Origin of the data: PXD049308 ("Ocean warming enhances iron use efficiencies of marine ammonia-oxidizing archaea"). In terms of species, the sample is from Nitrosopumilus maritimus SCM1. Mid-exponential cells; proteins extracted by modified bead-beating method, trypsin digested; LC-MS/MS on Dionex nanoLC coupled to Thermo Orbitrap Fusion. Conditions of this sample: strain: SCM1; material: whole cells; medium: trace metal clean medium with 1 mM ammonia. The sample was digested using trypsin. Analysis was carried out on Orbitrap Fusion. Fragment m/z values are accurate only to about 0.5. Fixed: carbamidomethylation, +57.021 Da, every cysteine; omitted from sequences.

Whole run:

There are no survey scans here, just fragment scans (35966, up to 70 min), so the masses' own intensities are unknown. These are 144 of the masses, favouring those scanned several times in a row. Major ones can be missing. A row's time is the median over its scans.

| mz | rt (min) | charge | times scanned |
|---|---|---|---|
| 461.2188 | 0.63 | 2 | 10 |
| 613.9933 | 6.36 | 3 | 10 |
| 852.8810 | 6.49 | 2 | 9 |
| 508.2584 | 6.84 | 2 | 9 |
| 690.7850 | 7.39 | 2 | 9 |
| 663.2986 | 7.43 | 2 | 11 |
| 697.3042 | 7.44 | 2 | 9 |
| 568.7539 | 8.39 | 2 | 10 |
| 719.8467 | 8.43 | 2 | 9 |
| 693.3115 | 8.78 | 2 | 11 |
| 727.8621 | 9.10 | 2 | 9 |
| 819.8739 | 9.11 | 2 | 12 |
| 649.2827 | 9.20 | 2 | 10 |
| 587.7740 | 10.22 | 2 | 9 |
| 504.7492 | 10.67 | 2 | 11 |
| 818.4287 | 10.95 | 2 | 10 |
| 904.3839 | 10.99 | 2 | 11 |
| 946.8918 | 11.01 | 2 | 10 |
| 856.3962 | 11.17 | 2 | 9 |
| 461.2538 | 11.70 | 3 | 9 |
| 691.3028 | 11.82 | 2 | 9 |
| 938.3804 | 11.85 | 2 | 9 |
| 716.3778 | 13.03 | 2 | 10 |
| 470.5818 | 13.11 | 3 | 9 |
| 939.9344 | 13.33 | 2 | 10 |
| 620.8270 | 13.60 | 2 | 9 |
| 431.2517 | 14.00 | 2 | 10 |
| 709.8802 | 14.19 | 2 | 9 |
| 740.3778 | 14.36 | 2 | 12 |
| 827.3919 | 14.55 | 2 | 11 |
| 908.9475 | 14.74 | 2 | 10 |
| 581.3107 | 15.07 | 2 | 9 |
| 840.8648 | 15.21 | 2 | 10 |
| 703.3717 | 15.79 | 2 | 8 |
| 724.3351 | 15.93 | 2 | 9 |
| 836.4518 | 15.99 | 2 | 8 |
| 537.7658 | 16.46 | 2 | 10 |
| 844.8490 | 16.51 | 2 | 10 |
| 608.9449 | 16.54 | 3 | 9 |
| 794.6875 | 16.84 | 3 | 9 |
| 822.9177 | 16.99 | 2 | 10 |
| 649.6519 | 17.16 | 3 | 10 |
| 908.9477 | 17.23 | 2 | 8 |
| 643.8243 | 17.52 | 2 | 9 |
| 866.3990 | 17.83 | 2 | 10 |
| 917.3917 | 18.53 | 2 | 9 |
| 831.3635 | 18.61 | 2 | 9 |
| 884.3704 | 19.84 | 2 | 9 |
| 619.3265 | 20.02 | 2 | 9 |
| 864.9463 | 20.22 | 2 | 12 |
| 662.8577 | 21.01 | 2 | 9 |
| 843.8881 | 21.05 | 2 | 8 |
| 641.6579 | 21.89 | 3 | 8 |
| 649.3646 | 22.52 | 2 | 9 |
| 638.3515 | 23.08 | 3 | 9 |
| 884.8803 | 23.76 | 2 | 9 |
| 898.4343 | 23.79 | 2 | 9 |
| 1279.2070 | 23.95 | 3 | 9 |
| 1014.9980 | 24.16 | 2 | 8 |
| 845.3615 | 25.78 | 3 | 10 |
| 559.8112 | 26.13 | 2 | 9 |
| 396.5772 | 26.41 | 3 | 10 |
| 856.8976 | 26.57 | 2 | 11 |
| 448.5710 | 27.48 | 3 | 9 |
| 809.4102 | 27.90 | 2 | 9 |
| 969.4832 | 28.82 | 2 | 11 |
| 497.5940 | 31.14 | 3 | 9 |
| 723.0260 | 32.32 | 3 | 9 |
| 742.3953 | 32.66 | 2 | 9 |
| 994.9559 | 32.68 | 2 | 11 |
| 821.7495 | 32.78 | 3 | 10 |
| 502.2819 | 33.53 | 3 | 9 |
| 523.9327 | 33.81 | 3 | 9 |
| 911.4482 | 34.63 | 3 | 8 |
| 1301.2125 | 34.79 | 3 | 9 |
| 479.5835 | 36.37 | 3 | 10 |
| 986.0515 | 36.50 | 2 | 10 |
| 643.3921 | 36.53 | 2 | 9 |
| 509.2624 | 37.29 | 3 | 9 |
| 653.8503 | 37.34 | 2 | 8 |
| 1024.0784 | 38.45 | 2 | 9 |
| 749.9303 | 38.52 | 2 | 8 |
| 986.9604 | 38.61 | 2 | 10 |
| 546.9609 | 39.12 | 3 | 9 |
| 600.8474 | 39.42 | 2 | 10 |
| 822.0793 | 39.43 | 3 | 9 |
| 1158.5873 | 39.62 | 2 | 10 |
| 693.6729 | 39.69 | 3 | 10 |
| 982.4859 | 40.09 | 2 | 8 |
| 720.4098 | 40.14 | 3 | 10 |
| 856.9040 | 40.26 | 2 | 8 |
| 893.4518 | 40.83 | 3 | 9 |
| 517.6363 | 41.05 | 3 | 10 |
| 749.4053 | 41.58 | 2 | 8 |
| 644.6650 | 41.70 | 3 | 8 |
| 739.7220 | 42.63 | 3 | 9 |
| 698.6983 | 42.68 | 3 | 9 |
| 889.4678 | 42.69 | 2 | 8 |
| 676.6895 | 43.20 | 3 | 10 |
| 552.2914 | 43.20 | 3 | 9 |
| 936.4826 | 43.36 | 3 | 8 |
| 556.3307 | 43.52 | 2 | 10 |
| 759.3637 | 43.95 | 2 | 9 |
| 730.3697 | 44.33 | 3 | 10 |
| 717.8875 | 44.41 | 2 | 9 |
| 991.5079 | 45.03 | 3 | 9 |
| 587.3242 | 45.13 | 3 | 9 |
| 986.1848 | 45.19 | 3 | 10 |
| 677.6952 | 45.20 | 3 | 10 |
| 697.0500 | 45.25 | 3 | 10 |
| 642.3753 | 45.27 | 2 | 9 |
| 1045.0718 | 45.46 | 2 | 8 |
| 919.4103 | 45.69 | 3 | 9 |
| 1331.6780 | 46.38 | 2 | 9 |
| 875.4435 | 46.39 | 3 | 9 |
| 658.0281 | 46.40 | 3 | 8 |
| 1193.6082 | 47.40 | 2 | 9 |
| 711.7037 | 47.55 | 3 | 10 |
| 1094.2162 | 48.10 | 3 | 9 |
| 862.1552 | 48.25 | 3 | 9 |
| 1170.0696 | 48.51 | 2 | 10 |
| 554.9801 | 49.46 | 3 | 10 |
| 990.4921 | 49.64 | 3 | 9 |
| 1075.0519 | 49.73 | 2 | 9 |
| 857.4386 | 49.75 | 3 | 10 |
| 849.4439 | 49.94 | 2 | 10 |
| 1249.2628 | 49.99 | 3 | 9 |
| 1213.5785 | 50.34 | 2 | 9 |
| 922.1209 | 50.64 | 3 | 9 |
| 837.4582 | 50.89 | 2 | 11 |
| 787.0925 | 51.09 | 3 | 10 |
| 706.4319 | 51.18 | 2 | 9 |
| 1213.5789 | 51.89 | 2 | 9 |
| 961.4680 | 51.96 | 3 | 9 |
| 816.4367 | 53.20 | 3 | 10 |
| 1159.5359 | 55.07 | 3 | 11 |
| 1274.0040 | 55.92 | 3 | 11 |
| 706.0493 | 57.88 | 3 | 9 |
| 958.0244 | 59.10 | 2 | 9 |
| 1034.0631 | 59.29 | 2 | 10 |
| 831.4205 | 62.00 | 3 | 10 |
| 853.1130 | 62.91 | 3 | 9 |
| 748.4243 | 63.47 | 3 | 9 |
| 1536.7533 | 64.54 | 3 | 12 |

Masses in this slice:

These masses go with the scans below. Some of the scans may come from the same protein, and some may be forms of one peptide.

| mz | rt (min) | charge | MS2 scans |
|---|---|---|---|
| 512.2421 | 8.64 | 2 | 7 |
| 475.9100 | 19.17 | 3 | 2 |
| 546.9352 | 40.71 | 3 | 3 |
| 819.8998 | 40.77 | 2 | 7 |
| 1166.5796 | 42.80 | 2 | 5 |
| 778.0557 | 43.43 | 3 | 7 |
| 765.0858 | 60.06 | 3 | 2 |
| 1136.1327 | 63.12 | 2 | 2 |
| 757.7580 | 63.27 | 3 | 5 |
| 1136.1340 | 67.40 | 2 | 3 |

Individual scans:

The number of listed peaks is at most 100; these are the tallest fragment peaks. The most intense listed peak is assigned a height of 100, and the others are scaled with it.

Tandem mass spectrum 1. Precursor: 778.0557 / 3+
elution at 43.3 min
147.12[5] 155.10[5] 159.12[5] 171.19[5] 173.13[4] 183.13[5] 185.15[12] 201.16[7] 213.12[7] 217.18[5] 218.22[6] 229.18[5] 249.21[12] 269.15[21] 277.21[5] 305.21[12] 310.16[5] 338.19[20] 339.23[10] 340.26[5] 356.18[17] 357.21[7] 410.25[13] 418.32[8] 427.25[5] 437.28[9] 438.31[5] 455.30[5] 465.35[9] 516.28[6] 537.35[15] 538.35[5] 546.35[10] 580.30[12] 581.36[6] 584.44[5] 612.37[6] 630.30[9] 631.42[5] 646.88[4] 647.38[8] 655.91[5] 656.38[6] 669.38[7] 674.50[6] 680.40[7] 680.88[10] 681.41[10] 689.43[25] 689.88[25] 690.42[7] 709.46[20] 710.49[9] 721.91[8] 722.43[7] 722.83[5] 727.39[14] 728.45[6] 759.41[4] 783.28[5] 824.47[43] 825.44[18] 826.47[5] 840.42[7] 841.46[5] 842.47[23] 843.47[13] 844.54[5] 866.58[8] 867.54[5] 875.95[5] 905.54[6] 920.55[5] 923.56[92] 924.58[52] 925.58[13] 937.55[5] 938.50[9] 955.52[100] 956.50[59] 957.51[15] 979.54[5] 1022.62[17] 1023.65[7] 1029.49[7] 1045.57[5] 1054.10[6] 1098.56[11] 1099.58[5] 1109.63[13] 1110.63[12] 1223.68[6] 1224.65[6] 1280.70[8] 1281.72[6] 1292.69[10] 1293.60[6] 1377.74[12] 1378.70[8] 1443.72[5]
Best match: DPPGNVFDIPGNSVVDYQLSAK [99%]
Peak identities: 147.12 -> y1; 185.15 -> a2; 201.16 -> y2-NH3; 213.12 -> b2; 218.22 -> y2; 305.21 -> y3; 310.16 -> b3; 418.32 -> y4; 546.35 -> y5; 580.30 -> b6; 646.88 -> b13-H2O 2+; 655.91 -> b13 2+; 689.43 -> y13 2+; 709.46 -> y6; 710.49 -> y6 iso1; 727.39 -> b7; 728.45 -> b7 iso1; 824.47 -> y7; 842.47 -> b8; 843.47 -> b8 iso1; 905.54 -> y8-H2O; 923.56 -> y8; 924.58 -> y8 iso1; 937.55 -> b9-H2O; 938.50 -> b9-NH3; 955.52 -> b9; 956.50 -> b9 iso1; 1022.62 -> y9; 1023.65 -> y9 iso1; 1109.63 -> y10 or b11; 1280.70 -> y12; 1281.72 -> y12 iso1; 1292.69 -> b13-H2O; 1377.74 -> y13; 1378.70 -> y13 iso1

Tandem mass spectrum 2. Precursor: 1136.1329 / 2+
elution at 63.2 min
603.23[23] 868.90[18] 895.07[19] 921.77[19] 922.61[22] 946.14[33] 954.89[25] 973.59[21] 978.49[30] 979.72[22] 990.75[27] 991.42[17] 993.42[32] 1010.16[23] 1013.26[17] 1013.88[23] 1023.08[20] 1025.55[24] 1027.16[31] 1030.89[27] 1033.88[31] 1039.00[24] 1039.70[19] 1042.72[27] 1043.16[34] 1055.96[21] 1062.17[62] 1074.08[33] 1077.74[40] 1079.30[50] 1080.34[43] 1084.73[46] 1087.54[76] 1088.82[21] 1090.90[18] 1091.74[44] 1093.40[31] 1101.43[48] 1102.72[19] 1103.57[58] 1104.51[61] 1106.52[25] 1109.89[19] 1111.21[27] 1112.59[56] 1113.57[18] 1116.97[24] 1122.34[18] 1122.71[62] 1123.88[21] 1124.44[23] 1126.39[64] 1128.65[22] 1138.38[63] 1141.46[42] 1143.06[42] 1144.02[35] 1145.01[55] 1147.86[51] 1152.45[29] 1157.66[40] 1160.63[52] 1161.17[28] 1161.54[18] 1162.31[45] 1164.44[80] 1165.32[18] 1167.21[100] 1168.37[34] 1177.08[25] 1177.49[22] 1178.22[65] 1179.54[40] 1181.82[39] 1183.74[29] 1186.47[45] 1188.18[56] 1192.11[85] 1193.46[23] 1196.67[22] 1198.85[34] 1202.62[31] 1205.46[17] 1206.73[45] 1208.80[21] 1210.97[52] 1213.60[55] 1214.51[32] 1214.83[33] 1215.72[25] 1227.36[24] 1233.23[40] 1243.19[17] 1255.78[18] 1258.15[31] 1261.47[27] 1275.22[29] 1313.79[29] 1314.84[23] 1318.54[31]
Best match: QSLQTGETLVLQGTLVSLVER [90%]
Peak identities: 603.23 -> y5; 973.59 -> y9; 1101.43 -> y10; 1313.79 -> y12; 1314.84 -> y12 iso1

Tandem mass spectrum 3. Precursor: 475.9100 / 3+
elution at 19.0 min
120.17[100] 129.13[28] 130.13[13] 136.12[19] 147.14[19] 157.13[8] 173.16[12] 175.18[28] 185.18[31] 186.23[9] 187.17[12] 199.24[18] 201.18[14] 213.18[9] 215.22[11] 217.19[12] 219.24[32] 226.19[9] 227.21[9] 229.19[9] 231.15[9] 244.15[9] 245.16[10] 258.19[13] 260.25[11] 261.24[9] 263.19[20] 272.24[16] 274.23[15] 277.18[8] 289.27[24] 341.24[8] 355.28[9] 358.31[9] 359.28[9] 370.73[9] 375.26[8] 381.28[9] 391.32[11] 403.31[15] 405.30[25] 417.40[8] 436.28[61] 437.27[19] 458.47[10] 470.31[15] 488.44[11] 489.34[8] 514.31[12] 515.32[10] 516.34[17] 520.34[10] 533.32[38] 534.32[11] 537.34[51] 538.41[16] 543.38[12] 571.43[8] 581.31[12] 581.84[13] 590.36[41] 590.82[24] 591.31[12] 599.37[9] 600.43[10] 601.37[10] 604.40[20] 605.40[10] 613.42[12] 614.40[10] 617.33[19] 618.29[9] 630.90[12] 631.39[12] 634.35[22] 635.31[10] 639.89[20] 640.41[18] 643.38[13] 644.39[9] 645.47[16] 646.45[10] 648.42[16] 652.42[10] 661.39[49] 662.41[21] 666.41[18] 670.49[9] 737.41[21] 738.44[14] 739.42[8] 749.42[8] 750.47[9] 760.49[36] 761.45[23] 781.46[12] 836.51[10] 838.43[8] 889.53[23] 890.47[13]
Best match: FVRIEDETFNR [99%]
Peak identities: 120.17 -> F immonium; 157.13 -> y1-H2O; 175.18 -> y1; 219.24 -> a2; 229.19 -> b2-H2O; 272.24 -> y2-NH3; 289.27 -> y2; 375.26 -> a3; 391.32 -> y6 2+; 403.31 -> b3; 436.28 -> y3; 437.27 -> y3 iso1; 516.34 -> b4; 520.34 -> y4-NH3; 537.34 -> y4; 538.41 -> y4 iso1; 590.36 -> y9 2+; 639.89 -> y10 2+; 645.47 -> b5; 666.41 -> y5; 760.49 -> b6; 761.45 -> b6 iso1; 781.46 -> y6; 889.53 -> b7; 890.47 -> b7 iso1

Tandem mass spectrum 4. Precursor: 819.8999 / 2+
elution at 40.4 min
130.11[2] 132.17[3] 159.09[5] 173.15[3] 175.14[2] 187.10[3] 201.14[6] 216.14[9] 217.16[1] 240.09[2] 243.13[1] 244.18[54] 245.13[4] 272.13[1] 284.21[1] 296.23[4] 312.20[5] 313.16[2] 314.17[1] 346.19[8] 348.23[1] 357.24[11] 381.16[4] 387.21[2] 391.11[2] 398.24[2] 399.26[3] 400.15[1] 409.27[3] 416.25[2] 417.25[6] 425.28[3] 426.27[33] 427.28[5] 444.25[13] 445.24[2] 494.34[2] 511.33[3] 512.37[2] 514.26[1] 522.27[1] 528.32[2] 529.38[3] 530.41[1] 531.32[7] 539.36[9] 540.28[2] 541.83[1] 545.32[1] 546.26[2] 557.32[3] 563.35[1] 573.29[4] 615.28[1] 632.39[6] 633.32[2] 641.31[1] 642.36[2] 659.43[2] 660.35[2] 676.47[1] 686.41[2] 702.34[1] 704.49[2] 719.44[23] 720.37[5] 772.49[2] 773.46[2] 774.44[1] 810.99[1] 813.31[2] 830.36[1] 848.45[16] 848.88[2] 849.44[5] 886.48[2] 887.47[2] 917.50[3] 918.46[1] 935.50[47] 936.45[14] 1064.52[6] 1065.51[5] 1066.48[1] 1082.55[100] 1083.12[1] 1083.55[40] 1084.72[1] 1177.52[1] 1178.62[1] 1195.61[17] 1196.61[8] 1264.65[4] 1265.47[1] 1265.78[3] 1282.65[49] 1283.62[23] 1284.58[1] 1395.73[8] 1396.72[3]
Best match: GWISIFSESTNAGNR [99%]
Peak identities: 159.09 -> W immonium; 216.14 -> a2; 244.18 -> b2; 346.19 -> y3; 357.24 -> b3; 399.26 -> y4-H2O; 417.25 -> y4; 426.27 -> b4-H2O; 444.25 -> b4; 445.24 -> b4 iso1; 529.38 -> a5; 531.32 -> y5; 539.36 -> b5-H2O; 540.28 -> b5-H2O iso1; 557.32 -> b5; 632.39 -> y6; 633.32 -> y6 iso1; 686.41 -> b6-H2O; 719.44 -> y7; 720.37 -> y7 iso1; 773.46 -> b7-H2O; 774.44 -> b7-H2O iso1; 848.45 -> y8; 917.50 -> y9-H2O; 935.50 -> y9; 936.45 -> y9 iso1; 1064.52 -> y10-H2O; 1082.55 -> y10; 1195.61 -> y11; 1196.61 -> y11 iso1; 1264.65 -> y12-H2O; 1265.47 -> y12-H2O iso1; 1282.65 -> y12; 1283.62 -> y12 iso1; 1395.73 -> y13; 1396.72 -> y13 iso1

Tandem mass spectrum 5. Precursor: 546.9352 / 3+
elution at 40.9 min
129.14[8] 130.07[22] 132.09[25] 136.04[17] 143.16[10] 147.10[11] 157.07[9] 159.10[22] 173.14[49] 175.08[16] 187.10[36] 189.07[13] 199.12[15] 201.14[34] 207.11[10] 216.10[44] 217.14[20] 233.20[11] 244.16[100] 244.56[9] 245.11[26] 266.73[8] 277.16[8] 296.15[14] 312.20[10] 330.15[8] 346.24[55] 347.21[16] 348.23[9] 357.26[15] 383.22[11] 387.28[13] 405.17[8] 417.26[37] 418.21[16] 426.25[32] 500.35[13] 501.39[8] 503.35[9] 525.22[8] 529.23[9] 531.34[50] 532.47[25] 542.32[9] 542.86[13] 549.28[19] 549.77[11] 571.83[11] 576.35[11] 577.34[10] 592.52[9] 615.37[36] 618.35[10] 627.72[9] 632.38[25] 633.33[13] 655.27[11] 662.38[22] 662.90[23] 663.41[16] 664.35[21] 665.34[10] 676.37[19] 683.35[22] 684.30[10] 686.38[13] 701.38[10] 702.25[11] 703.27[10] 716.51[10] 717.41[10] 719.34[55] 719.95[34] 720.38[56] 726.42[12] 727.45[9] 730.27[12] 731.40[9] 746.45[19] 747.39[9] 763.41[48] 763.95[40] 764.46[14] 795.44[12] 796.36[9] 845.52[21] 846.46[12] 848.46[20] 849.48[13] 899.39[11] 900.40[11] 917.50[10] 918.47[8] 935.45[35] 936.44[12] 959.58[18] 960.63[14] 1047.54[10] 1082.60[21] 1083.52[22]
The same neutral mass as scan 4, in a different charge state and at about the same time. Shared peaks include that scan's y3, y4, y5, y6, y7, y8, y9 and y10.
Best match: GWISIFSESTNAGNR [99%]
Peak identities: 159.10 -> W immonium; 175.08 -> y1; 216.10 -> a2; 244.16 -> b2; 346.24 -> y3; 357.26 -> b3; 417.26 -> y4; 426.25 -> b4-H2O; 531.34 -> y5; 615.37 -> y6-NH3; 632.38 -> y6; 633.33 -> y6 iso1; 686.38 -> b6-H2O; 719.34 -> y7; 848.46 -> y8; 849.48 -> y8 iso1; 935.45 -> y9; 936.44 -> y9 iso1; 1082.60 -> y10

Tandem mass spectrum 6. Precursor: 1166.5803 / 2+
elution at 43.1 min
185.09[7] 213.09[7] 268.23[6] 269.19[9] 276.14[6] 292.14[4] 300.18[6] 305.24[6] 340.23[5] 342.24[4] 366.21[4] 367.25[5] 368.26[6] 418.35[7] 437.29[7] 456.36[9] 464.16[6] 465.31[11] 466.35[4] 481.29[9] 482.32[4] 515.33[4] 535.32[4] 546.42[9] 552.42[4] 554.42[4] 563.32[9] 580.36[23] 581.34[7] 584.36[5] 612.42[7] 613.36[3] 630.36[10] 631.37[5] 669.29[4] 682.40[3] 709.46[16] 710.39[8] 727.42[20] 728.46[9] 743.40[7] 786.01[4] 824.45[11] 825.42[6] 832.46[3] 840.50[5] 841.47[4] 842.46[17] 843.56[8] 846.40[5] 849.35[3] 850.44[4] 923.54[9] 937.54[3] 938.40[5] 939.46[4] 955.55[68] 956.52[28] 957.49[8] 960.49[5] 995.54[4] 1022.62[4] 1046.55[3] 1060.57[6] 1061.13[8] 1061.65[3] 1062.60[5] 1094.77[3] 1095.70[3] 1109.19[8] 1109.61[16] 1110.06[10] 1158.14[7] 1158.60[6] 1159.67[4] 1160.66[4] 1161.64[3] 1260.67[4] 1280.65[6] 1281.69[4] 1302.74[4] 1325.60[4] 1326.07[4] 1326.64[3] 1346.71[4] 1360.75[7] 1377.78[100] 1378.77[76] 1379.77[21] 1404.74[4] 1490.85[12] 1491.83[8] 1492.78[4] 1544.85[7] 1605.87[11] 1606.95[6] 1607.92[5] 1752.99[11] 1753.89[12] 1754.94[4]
Same neutral mass as scan 1, in a different charge state and at about the same time. Shared peaks include scan 1's y3, y4, y5, y6, y8, y9, y12 and y13.
Best match: DPPGNVFDIPGNSVVDYQLSAK [99%]
Peak identities: 185.09 -> a2; 213.09 -> b2; 292.14 -> b3-H2O; 305.24 -> y3; 367.25 -> b4; 418.35 -> y4; 464.16 -> b5-NH3; 481.29 -> b5; 482.32 -> b5 iso1; 546.42 -> y5; 552.42 -> a6; 563.32 -> b6-NH3; 580.36 -> b6; 581.34 -> b6 iso1; 612.42 -> y11 2+; 709.46 -> y6; 727.42 -> b7; 728.46 -> b7 iso1; 824.45 -> y7 or b8-H2O; 842.46 -> b8; 843.56 -> b8 iso1; 923.54 -> y8; 937.54 -> b9-H2O; 938.40 -> b9-NH3; 955.55 -> b9; 956.52 -> b9 iso1; 1022.62 -> y9; 1060.57 -> y20 2+; 1109.19 -> y21 2+; 1109.61 -> y10 or b11; 1280.65 -> y12; 1281.69 -> y12 iso1; 1360.75 -> y13-NH3; 1377.78 -> y13; 1378.77 -> y13 iso1; 1490.85 -> y14; 1605.87 -> y15; 1752.99 -> y16; 1753.89 -> y16 iso1

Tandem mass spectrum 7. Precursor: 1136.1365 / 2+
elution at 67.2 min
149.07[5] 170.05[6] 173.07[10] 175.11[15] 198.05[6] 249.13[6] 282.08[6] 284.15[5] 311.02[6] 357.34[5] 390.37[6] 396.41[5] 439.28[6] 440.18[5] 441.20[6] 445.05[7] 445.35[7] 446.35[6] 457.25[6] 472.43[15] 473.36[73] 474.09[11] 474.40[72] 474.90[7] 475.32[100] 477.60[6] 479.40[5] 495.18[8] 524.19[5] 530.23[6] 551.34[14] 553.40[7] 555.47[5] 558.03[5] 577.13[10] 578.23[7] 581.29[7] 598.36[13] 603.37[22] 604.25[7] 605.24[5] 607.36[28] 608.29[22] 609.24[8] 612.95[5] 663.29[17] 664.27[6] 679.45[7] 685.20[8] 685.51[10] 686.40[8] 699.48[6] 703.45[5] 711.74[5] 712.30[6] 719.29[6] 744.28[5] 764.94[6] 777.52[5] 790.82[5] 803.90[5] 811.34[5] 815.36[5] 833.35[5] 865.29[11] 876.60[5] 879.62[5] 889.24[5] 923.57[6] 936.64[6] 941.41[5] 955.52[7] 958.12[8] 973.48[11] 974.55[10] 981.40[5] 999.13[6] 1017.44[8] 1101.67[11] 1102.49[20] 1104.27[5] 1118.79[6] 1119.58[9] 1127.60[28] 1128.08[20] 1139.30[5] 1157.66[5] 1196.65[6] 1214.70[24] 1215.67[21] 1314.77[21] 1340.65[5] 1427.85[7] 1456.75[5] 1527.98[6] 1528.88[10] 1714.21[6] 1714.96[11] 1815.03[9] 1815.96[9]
The same precursor as scan 2, but 4 min later. Shared peaks include that scan's y5, y9 and y10.
Best match: QSLQTGETLVLQGTLVSLVER [99%]
Peak identities: 175.11 -> y1; 198.05 -> b2-H2O; 439.28 -> b4-H2O; 457.25 -> b4; 530.23 -> a5; 551.34 -> y10 2+; 598.36 -> b6-NH3; 603.37 -> y5; 604.25 -> y5 iso1; 744.28 -> b7; 815.36 -> y7; 941.41 -> b9-NH3; 955.52 -> y9-H2O; 973.48 -> y9; 1101.67 -> y10; 1128.08 -> precursor-NH3 2+; 1196.65 -> y11-H2O; 1214.70 -> y11; 1215.67 -> y11 iso1; 1456.75 -> b14; 1527.98 -> y14; 1815.03 -> y17; 1815.96 -> y17 iso1

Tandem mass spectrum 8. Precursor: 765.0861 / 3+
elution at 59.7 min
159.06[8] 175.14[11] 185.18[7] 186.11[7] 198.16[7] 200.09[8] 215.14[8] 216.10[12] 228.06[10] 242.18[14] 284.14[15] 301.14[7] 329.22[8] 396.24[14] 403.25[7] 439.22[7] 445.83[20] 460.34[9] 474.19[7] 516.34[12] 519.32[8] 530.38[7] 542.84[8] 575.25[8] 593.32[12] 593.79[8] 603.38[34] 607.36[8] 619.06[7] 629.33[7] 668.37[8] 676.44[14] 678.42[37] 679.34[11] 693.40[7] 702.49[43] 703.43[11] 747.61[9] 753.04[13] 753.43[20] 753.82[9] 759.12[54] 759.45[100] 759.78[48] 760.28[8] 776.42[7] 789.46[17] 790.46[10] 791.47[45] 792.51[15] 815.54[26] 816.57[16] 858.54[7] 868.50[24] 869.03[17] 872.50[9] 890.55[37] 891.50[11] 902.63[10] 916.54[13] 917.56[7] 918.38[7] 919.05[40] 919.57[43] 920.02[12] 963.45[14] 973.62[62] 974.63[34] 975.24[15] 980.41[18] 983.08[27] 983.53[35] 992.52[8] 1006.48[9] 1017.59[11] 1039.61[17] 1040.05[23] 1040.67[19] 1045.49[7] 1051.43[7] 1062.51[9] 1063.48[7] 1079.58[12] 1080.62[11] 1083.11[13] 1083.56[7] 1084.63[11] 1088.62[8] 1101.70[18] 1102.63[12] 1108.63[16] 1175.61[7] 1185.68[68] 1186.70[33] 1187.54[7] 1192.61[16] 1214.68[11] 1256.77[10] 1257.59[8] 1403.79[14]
Relative to scan 7, the neutral mass is about 21.98 Da heavier. Recurring here: that scan's y1, y5, y7, y9, y10 and y11.
Best match: QSLQTGETLVLQGTLVSLVER with a sodium ion in place of a proton (+21.982 Da); the site is not settled [90%]
Peak identities: 175.14 -> y1; 198.16 -> b2-H2O; 216.10 -> b2; 301.14 -> a3; 329.22 -> b3; 403.25 -> y3; 439.22 -> b4-H2O; 516.34 -> y4; 530.38 -> a5; 603.38 -> y5; 702.49 -> y6; 703.43 -> y6 iso1; 759.45 -> precursor-H2O 3+; 815.54 -> y7; 816.57 -> y7 iso1; 868.50 -> y16 2+; 916.54 -> y8; 917.56 -> y8 iso1; 919.05 -> y17 2+; 963.45 -> b9-NH3; 973.62 -> y9; 974.63 -> y9 iso1; 980.41 -> b9; 983.53 -> y18 2+; 1039.61 -> y19 2+; 1079.58 -> b10; 1083.11 -> y20 2+; 1084.63 -> y10-NH3; 1101.70 -> y10; 1102.63 -> y10 iso1; 1175.61 -> b11-NH3; 1192.61 -> b11; 1214.68 -> y11

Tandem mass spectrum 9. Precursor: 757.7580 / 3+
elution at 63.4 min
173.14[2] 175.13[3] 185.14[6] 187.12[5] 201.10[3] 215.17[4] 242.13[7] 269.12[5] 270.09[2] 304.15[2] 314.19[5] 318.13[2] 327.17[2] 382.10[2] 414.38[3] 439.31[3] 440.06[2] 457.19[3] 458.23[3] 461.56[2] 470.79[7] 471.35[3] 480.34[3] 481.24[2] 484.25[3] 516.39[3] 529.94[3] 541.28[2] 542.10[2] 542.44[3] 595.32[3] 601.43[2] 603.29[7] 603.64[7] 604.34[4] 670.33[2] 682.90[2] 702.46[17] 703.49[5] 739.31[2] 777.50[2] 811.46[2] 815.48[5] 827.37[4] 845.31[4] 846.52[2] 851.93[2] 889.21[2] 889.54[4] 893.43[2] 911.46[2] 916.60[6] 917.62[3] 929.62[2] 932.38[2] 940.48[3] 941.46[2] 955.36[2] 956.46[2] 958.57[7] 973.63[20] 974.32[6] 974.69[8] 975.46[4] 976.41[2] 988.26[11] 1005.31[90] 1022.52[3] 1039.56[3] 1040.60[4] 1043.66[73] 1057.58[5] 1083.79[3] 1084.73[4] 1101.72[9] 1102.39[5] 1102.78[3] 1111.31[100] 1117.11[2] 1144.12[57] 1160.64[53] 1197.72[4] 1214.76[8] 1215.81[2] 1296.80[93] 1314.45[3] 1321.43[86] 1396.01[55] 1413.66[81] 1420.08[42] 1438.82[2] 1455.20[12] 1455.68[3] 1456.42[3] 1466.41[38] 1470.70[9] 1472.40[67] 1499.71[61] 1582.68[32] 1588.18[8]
Same neutral mass as scan 7, at another charge, but 4 min earlier. Recurring here: that scan's b4, y1, y7, y9, y10 and y11.
Best match: QSLQTGETLVLQGTLVSLVER [90%]
Peak identities: 175.13 -> y1; 304.15 -> y2; 439.31 -> b4-H2O; 457.19 -> b4; 516.39 -> y4; 541.28 -> b5-NH3; 702.46 -> y6; 703.49 -> y6 iso1; 815.48 -> y7; 916.60 -> y8; 917.62 -> y8 iso1; 940.48 -> b9-H2O; 958.57 -> b9; 973.63 -> y9; 1039.56 -> b10-H2O; 1057.58 -> b10; 1101.72 -> y10; 1197.72 -> y11-NH3; 1214.76 -> y11; 1215.81 -> y11 iso1; 1296.80 -> y12-NH3; 1438.82 -> b14-H2O

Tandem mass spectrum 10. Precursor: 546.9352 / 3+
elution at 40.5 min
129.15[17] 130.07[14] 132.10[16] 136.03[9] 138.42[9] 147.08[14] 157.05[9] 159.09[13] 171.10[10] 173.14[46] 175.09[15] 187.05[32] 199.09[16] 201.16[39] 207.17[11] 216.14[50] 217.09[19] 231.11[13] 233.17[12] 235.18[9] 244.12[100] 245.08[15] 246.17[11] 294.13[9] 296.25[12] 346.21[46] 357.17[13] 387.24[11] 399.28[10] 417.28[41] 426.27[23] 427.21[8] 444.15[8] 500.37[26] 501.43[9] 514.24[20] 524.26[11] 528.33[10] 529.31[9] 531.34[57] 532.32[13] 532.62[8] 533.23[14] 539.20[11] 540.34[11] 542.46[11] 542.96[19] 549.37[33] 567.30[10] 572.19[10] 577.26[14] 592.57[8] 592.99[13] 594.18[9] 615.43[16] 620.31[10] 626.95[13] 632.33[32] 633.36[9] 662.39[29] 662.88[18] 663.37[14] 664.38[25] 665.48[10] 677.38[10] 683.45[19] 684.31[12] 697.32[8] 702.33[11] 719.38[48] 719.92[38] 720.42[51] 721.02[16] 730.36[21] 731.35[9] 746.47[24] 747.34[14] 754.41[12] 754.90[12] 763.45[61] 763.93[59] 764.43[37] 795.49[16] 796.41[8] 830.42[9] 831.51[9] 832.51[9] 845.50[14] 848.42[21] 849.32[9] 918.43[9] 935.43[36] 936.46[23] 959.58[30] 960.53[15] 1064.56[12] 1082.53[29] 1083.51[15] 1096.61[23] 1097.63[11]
The same precursor as scan 5 and at about the same time. The peaks in common include scan 5's y3, y4, y5, y6, y7, y8, y9 and y10.
Best match: GWISIFSESTNAGNR [99%]
Peak identities: 159.09 -> W immonium; 175.09 -> y1; 216.14 -> a2; 244.12 -> b2; 346.21 -> y3; 357.17 -> b3; 399.28 -> y4-H2O; 417.28 -> y4; 426.27 -> b4-H2O; 427.21 -> b4-H2O iso1; 514.24 -> y5-NH3; 531.34 -> y5; 532.32 -> y5 iso1; 632.33 -> y6; 633.36 -> y6 iso1; 719.38 -> y7; 848.42 -> y8; 849.32 -> y8 iso1; 935.43 -> y9; 936.46 -> y9 iso1; 1082.53 -> y10; 1083.51 -> y10 iso1

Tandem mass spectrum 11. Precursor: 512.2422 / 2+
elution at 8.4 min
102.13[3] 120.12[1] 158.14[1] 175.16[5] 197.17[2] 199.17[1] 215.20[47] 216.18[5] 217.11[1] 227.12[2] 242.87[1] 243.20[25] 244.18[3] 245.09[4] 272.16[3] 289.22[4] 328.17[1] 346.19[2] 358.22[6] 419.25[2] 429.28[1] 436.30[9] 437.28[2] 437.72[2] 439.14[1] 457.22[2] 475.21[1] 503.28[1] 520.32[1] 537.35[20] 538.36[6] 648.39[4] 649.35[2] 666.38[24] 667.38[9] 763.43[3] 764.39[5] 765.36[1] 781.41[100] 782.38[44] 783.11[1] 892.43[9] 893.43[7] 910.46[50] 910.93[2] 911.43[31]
Against scan 3, the neutral mass is about 402.24 Da lighter. The peaks in common include that scan's y1, y2, y3, y4, y5 and y6. Moved by the same mass: that scan's b5 to 243.20 (b2 here), b6 to 358.22 (b3 here).
Best match: IEDETFNR [99%]
Peak identities: 120.12 -> F immonium; 175.16 -> y1; 215.20 -> a2; 243.20 -> b2; 272.16 -> y2-NH3; 289.22 -> y2; 358.22 -> b3; 419.25 -> y3-NH3; 436.30 -> y3; 437.28 -> y3 iso1; 537.35 -> y4; 538.36 -> y4 iso1; 648.39 -> y5-H2O; 666.38 -> y5; 667.38 -> y5 iso1; 763.43 -> y6-H2O; 764.39 -> y6-NH3; 765.36 -> y6-NH3 iso1; 781.41 -> y6; 782.38 -> y6 iso1; 892.43 -> y7-H2O; 910.46 -> y7

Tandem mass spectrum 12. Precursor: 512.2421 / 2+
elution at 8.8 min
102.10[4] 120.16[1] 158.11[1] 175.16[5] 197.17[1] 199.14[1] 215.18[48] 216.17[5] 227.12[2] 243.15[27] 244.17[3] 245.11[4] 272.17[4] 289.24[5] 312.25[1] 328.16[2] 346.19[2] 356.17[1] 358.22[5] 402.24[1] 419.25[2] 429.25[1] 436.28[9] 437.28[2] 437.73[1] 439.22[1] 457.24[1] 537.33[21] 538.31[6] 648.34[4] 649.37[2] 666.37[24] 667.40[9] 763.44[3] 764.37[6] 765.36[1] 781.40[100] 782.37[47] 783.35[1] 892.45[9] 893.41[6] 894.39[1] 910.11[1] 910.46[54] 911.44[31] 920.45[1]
The same precursor as scan 11 and at about the same time. Shared peaks include scan 11's b3, y1, y2, y3, y4, y5, y6 and y7.
Best match: IEDETFNR [99%]
Peak identities: 120.16 -> F immonium; 175.16 -> y1; 215.18 -> a2; 243.15 -> b2; 272.17 -> y2-NH3; 289.24 -> y2; 358.22 -> b3; 419.25 -> y3-NH3; 436.28 -> y3; 437.28 -> y3 iso1; 537.33 -> y4; 538.31 -> y4 iso1; 648.34 -> y5-H2O; 666.37 -> y5; 667.40 -> y5 iso1; 763.44 -> y6-H2O; 764.37 -> y6-NH3; 765.36 -> y6-NH3 iso1; 781.40 -> y6; 782.37 -> y6 iso1; 892.45 -> y7-H2O; 910.46 -> y7; 911.44 -> y7 iso1

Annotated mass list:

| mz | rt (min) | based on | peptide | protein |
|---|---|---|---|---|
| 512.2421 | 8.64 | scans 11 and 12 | IEDETFNR | Ammonia monooxygenase, subunit B (A9A4U5) |
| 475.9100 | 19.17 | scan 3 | FVRIEDETFNR | Ammonia monooxygenase, subunit B (A9A4U5) |
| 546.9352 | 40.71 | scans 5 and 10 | GWISIFSESTNAGNR | Ammonia monooxygenase, subunit B (A9A4U5) |
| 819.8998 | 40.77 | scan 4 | GWISIFSESTNAGNR | Ammonia monooxygenase, subunit B (A9A4U5) |
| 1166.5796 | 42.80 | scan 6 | DPPGNVFDIPGNSVVDYQLSAK | Ammonia monooxygenase, subunit B (A9A4U5) |
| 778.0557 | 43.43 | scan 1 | DPPGNVFDIPGNSVVDYQLSAK | Ammonia monooxygenase, subunit B (A9A4U5) |
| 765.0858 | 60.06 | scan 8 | QSLQTGETLVLQGTLVSLVER, carrying a sodium ion in place of a proton (+21.982 Da) at an undetermined site | Ammonia monooxygenase, subunit B (A9A4U5) |
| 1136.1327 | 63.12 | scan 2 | QSLQTGETLVLQGTLVSLVER | Ammonia monooxygenase, subunit B (A9A4U5) |
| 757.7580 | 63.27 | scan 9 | QSLQTGETLVLQGTLVSLVER | Ammonia monooxygenase, subunit B (A9A4U5) |
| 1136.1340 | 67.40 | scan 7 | QSLQTGETLVLQGTLVSLVER | Ammonia monooxygenase, subunit B (A9A4U5) |

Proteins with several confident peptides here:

- Scans 1, 2, 3, 4, 5, 6, 7, 8, 9, 10, 11 and 12: 5 peptides of Ammonia monooxygenase, subunit B (Nmar_1503, A9A4U5). These scans cover residues 45-76, 80-94 and 101-122 of its 189 residues.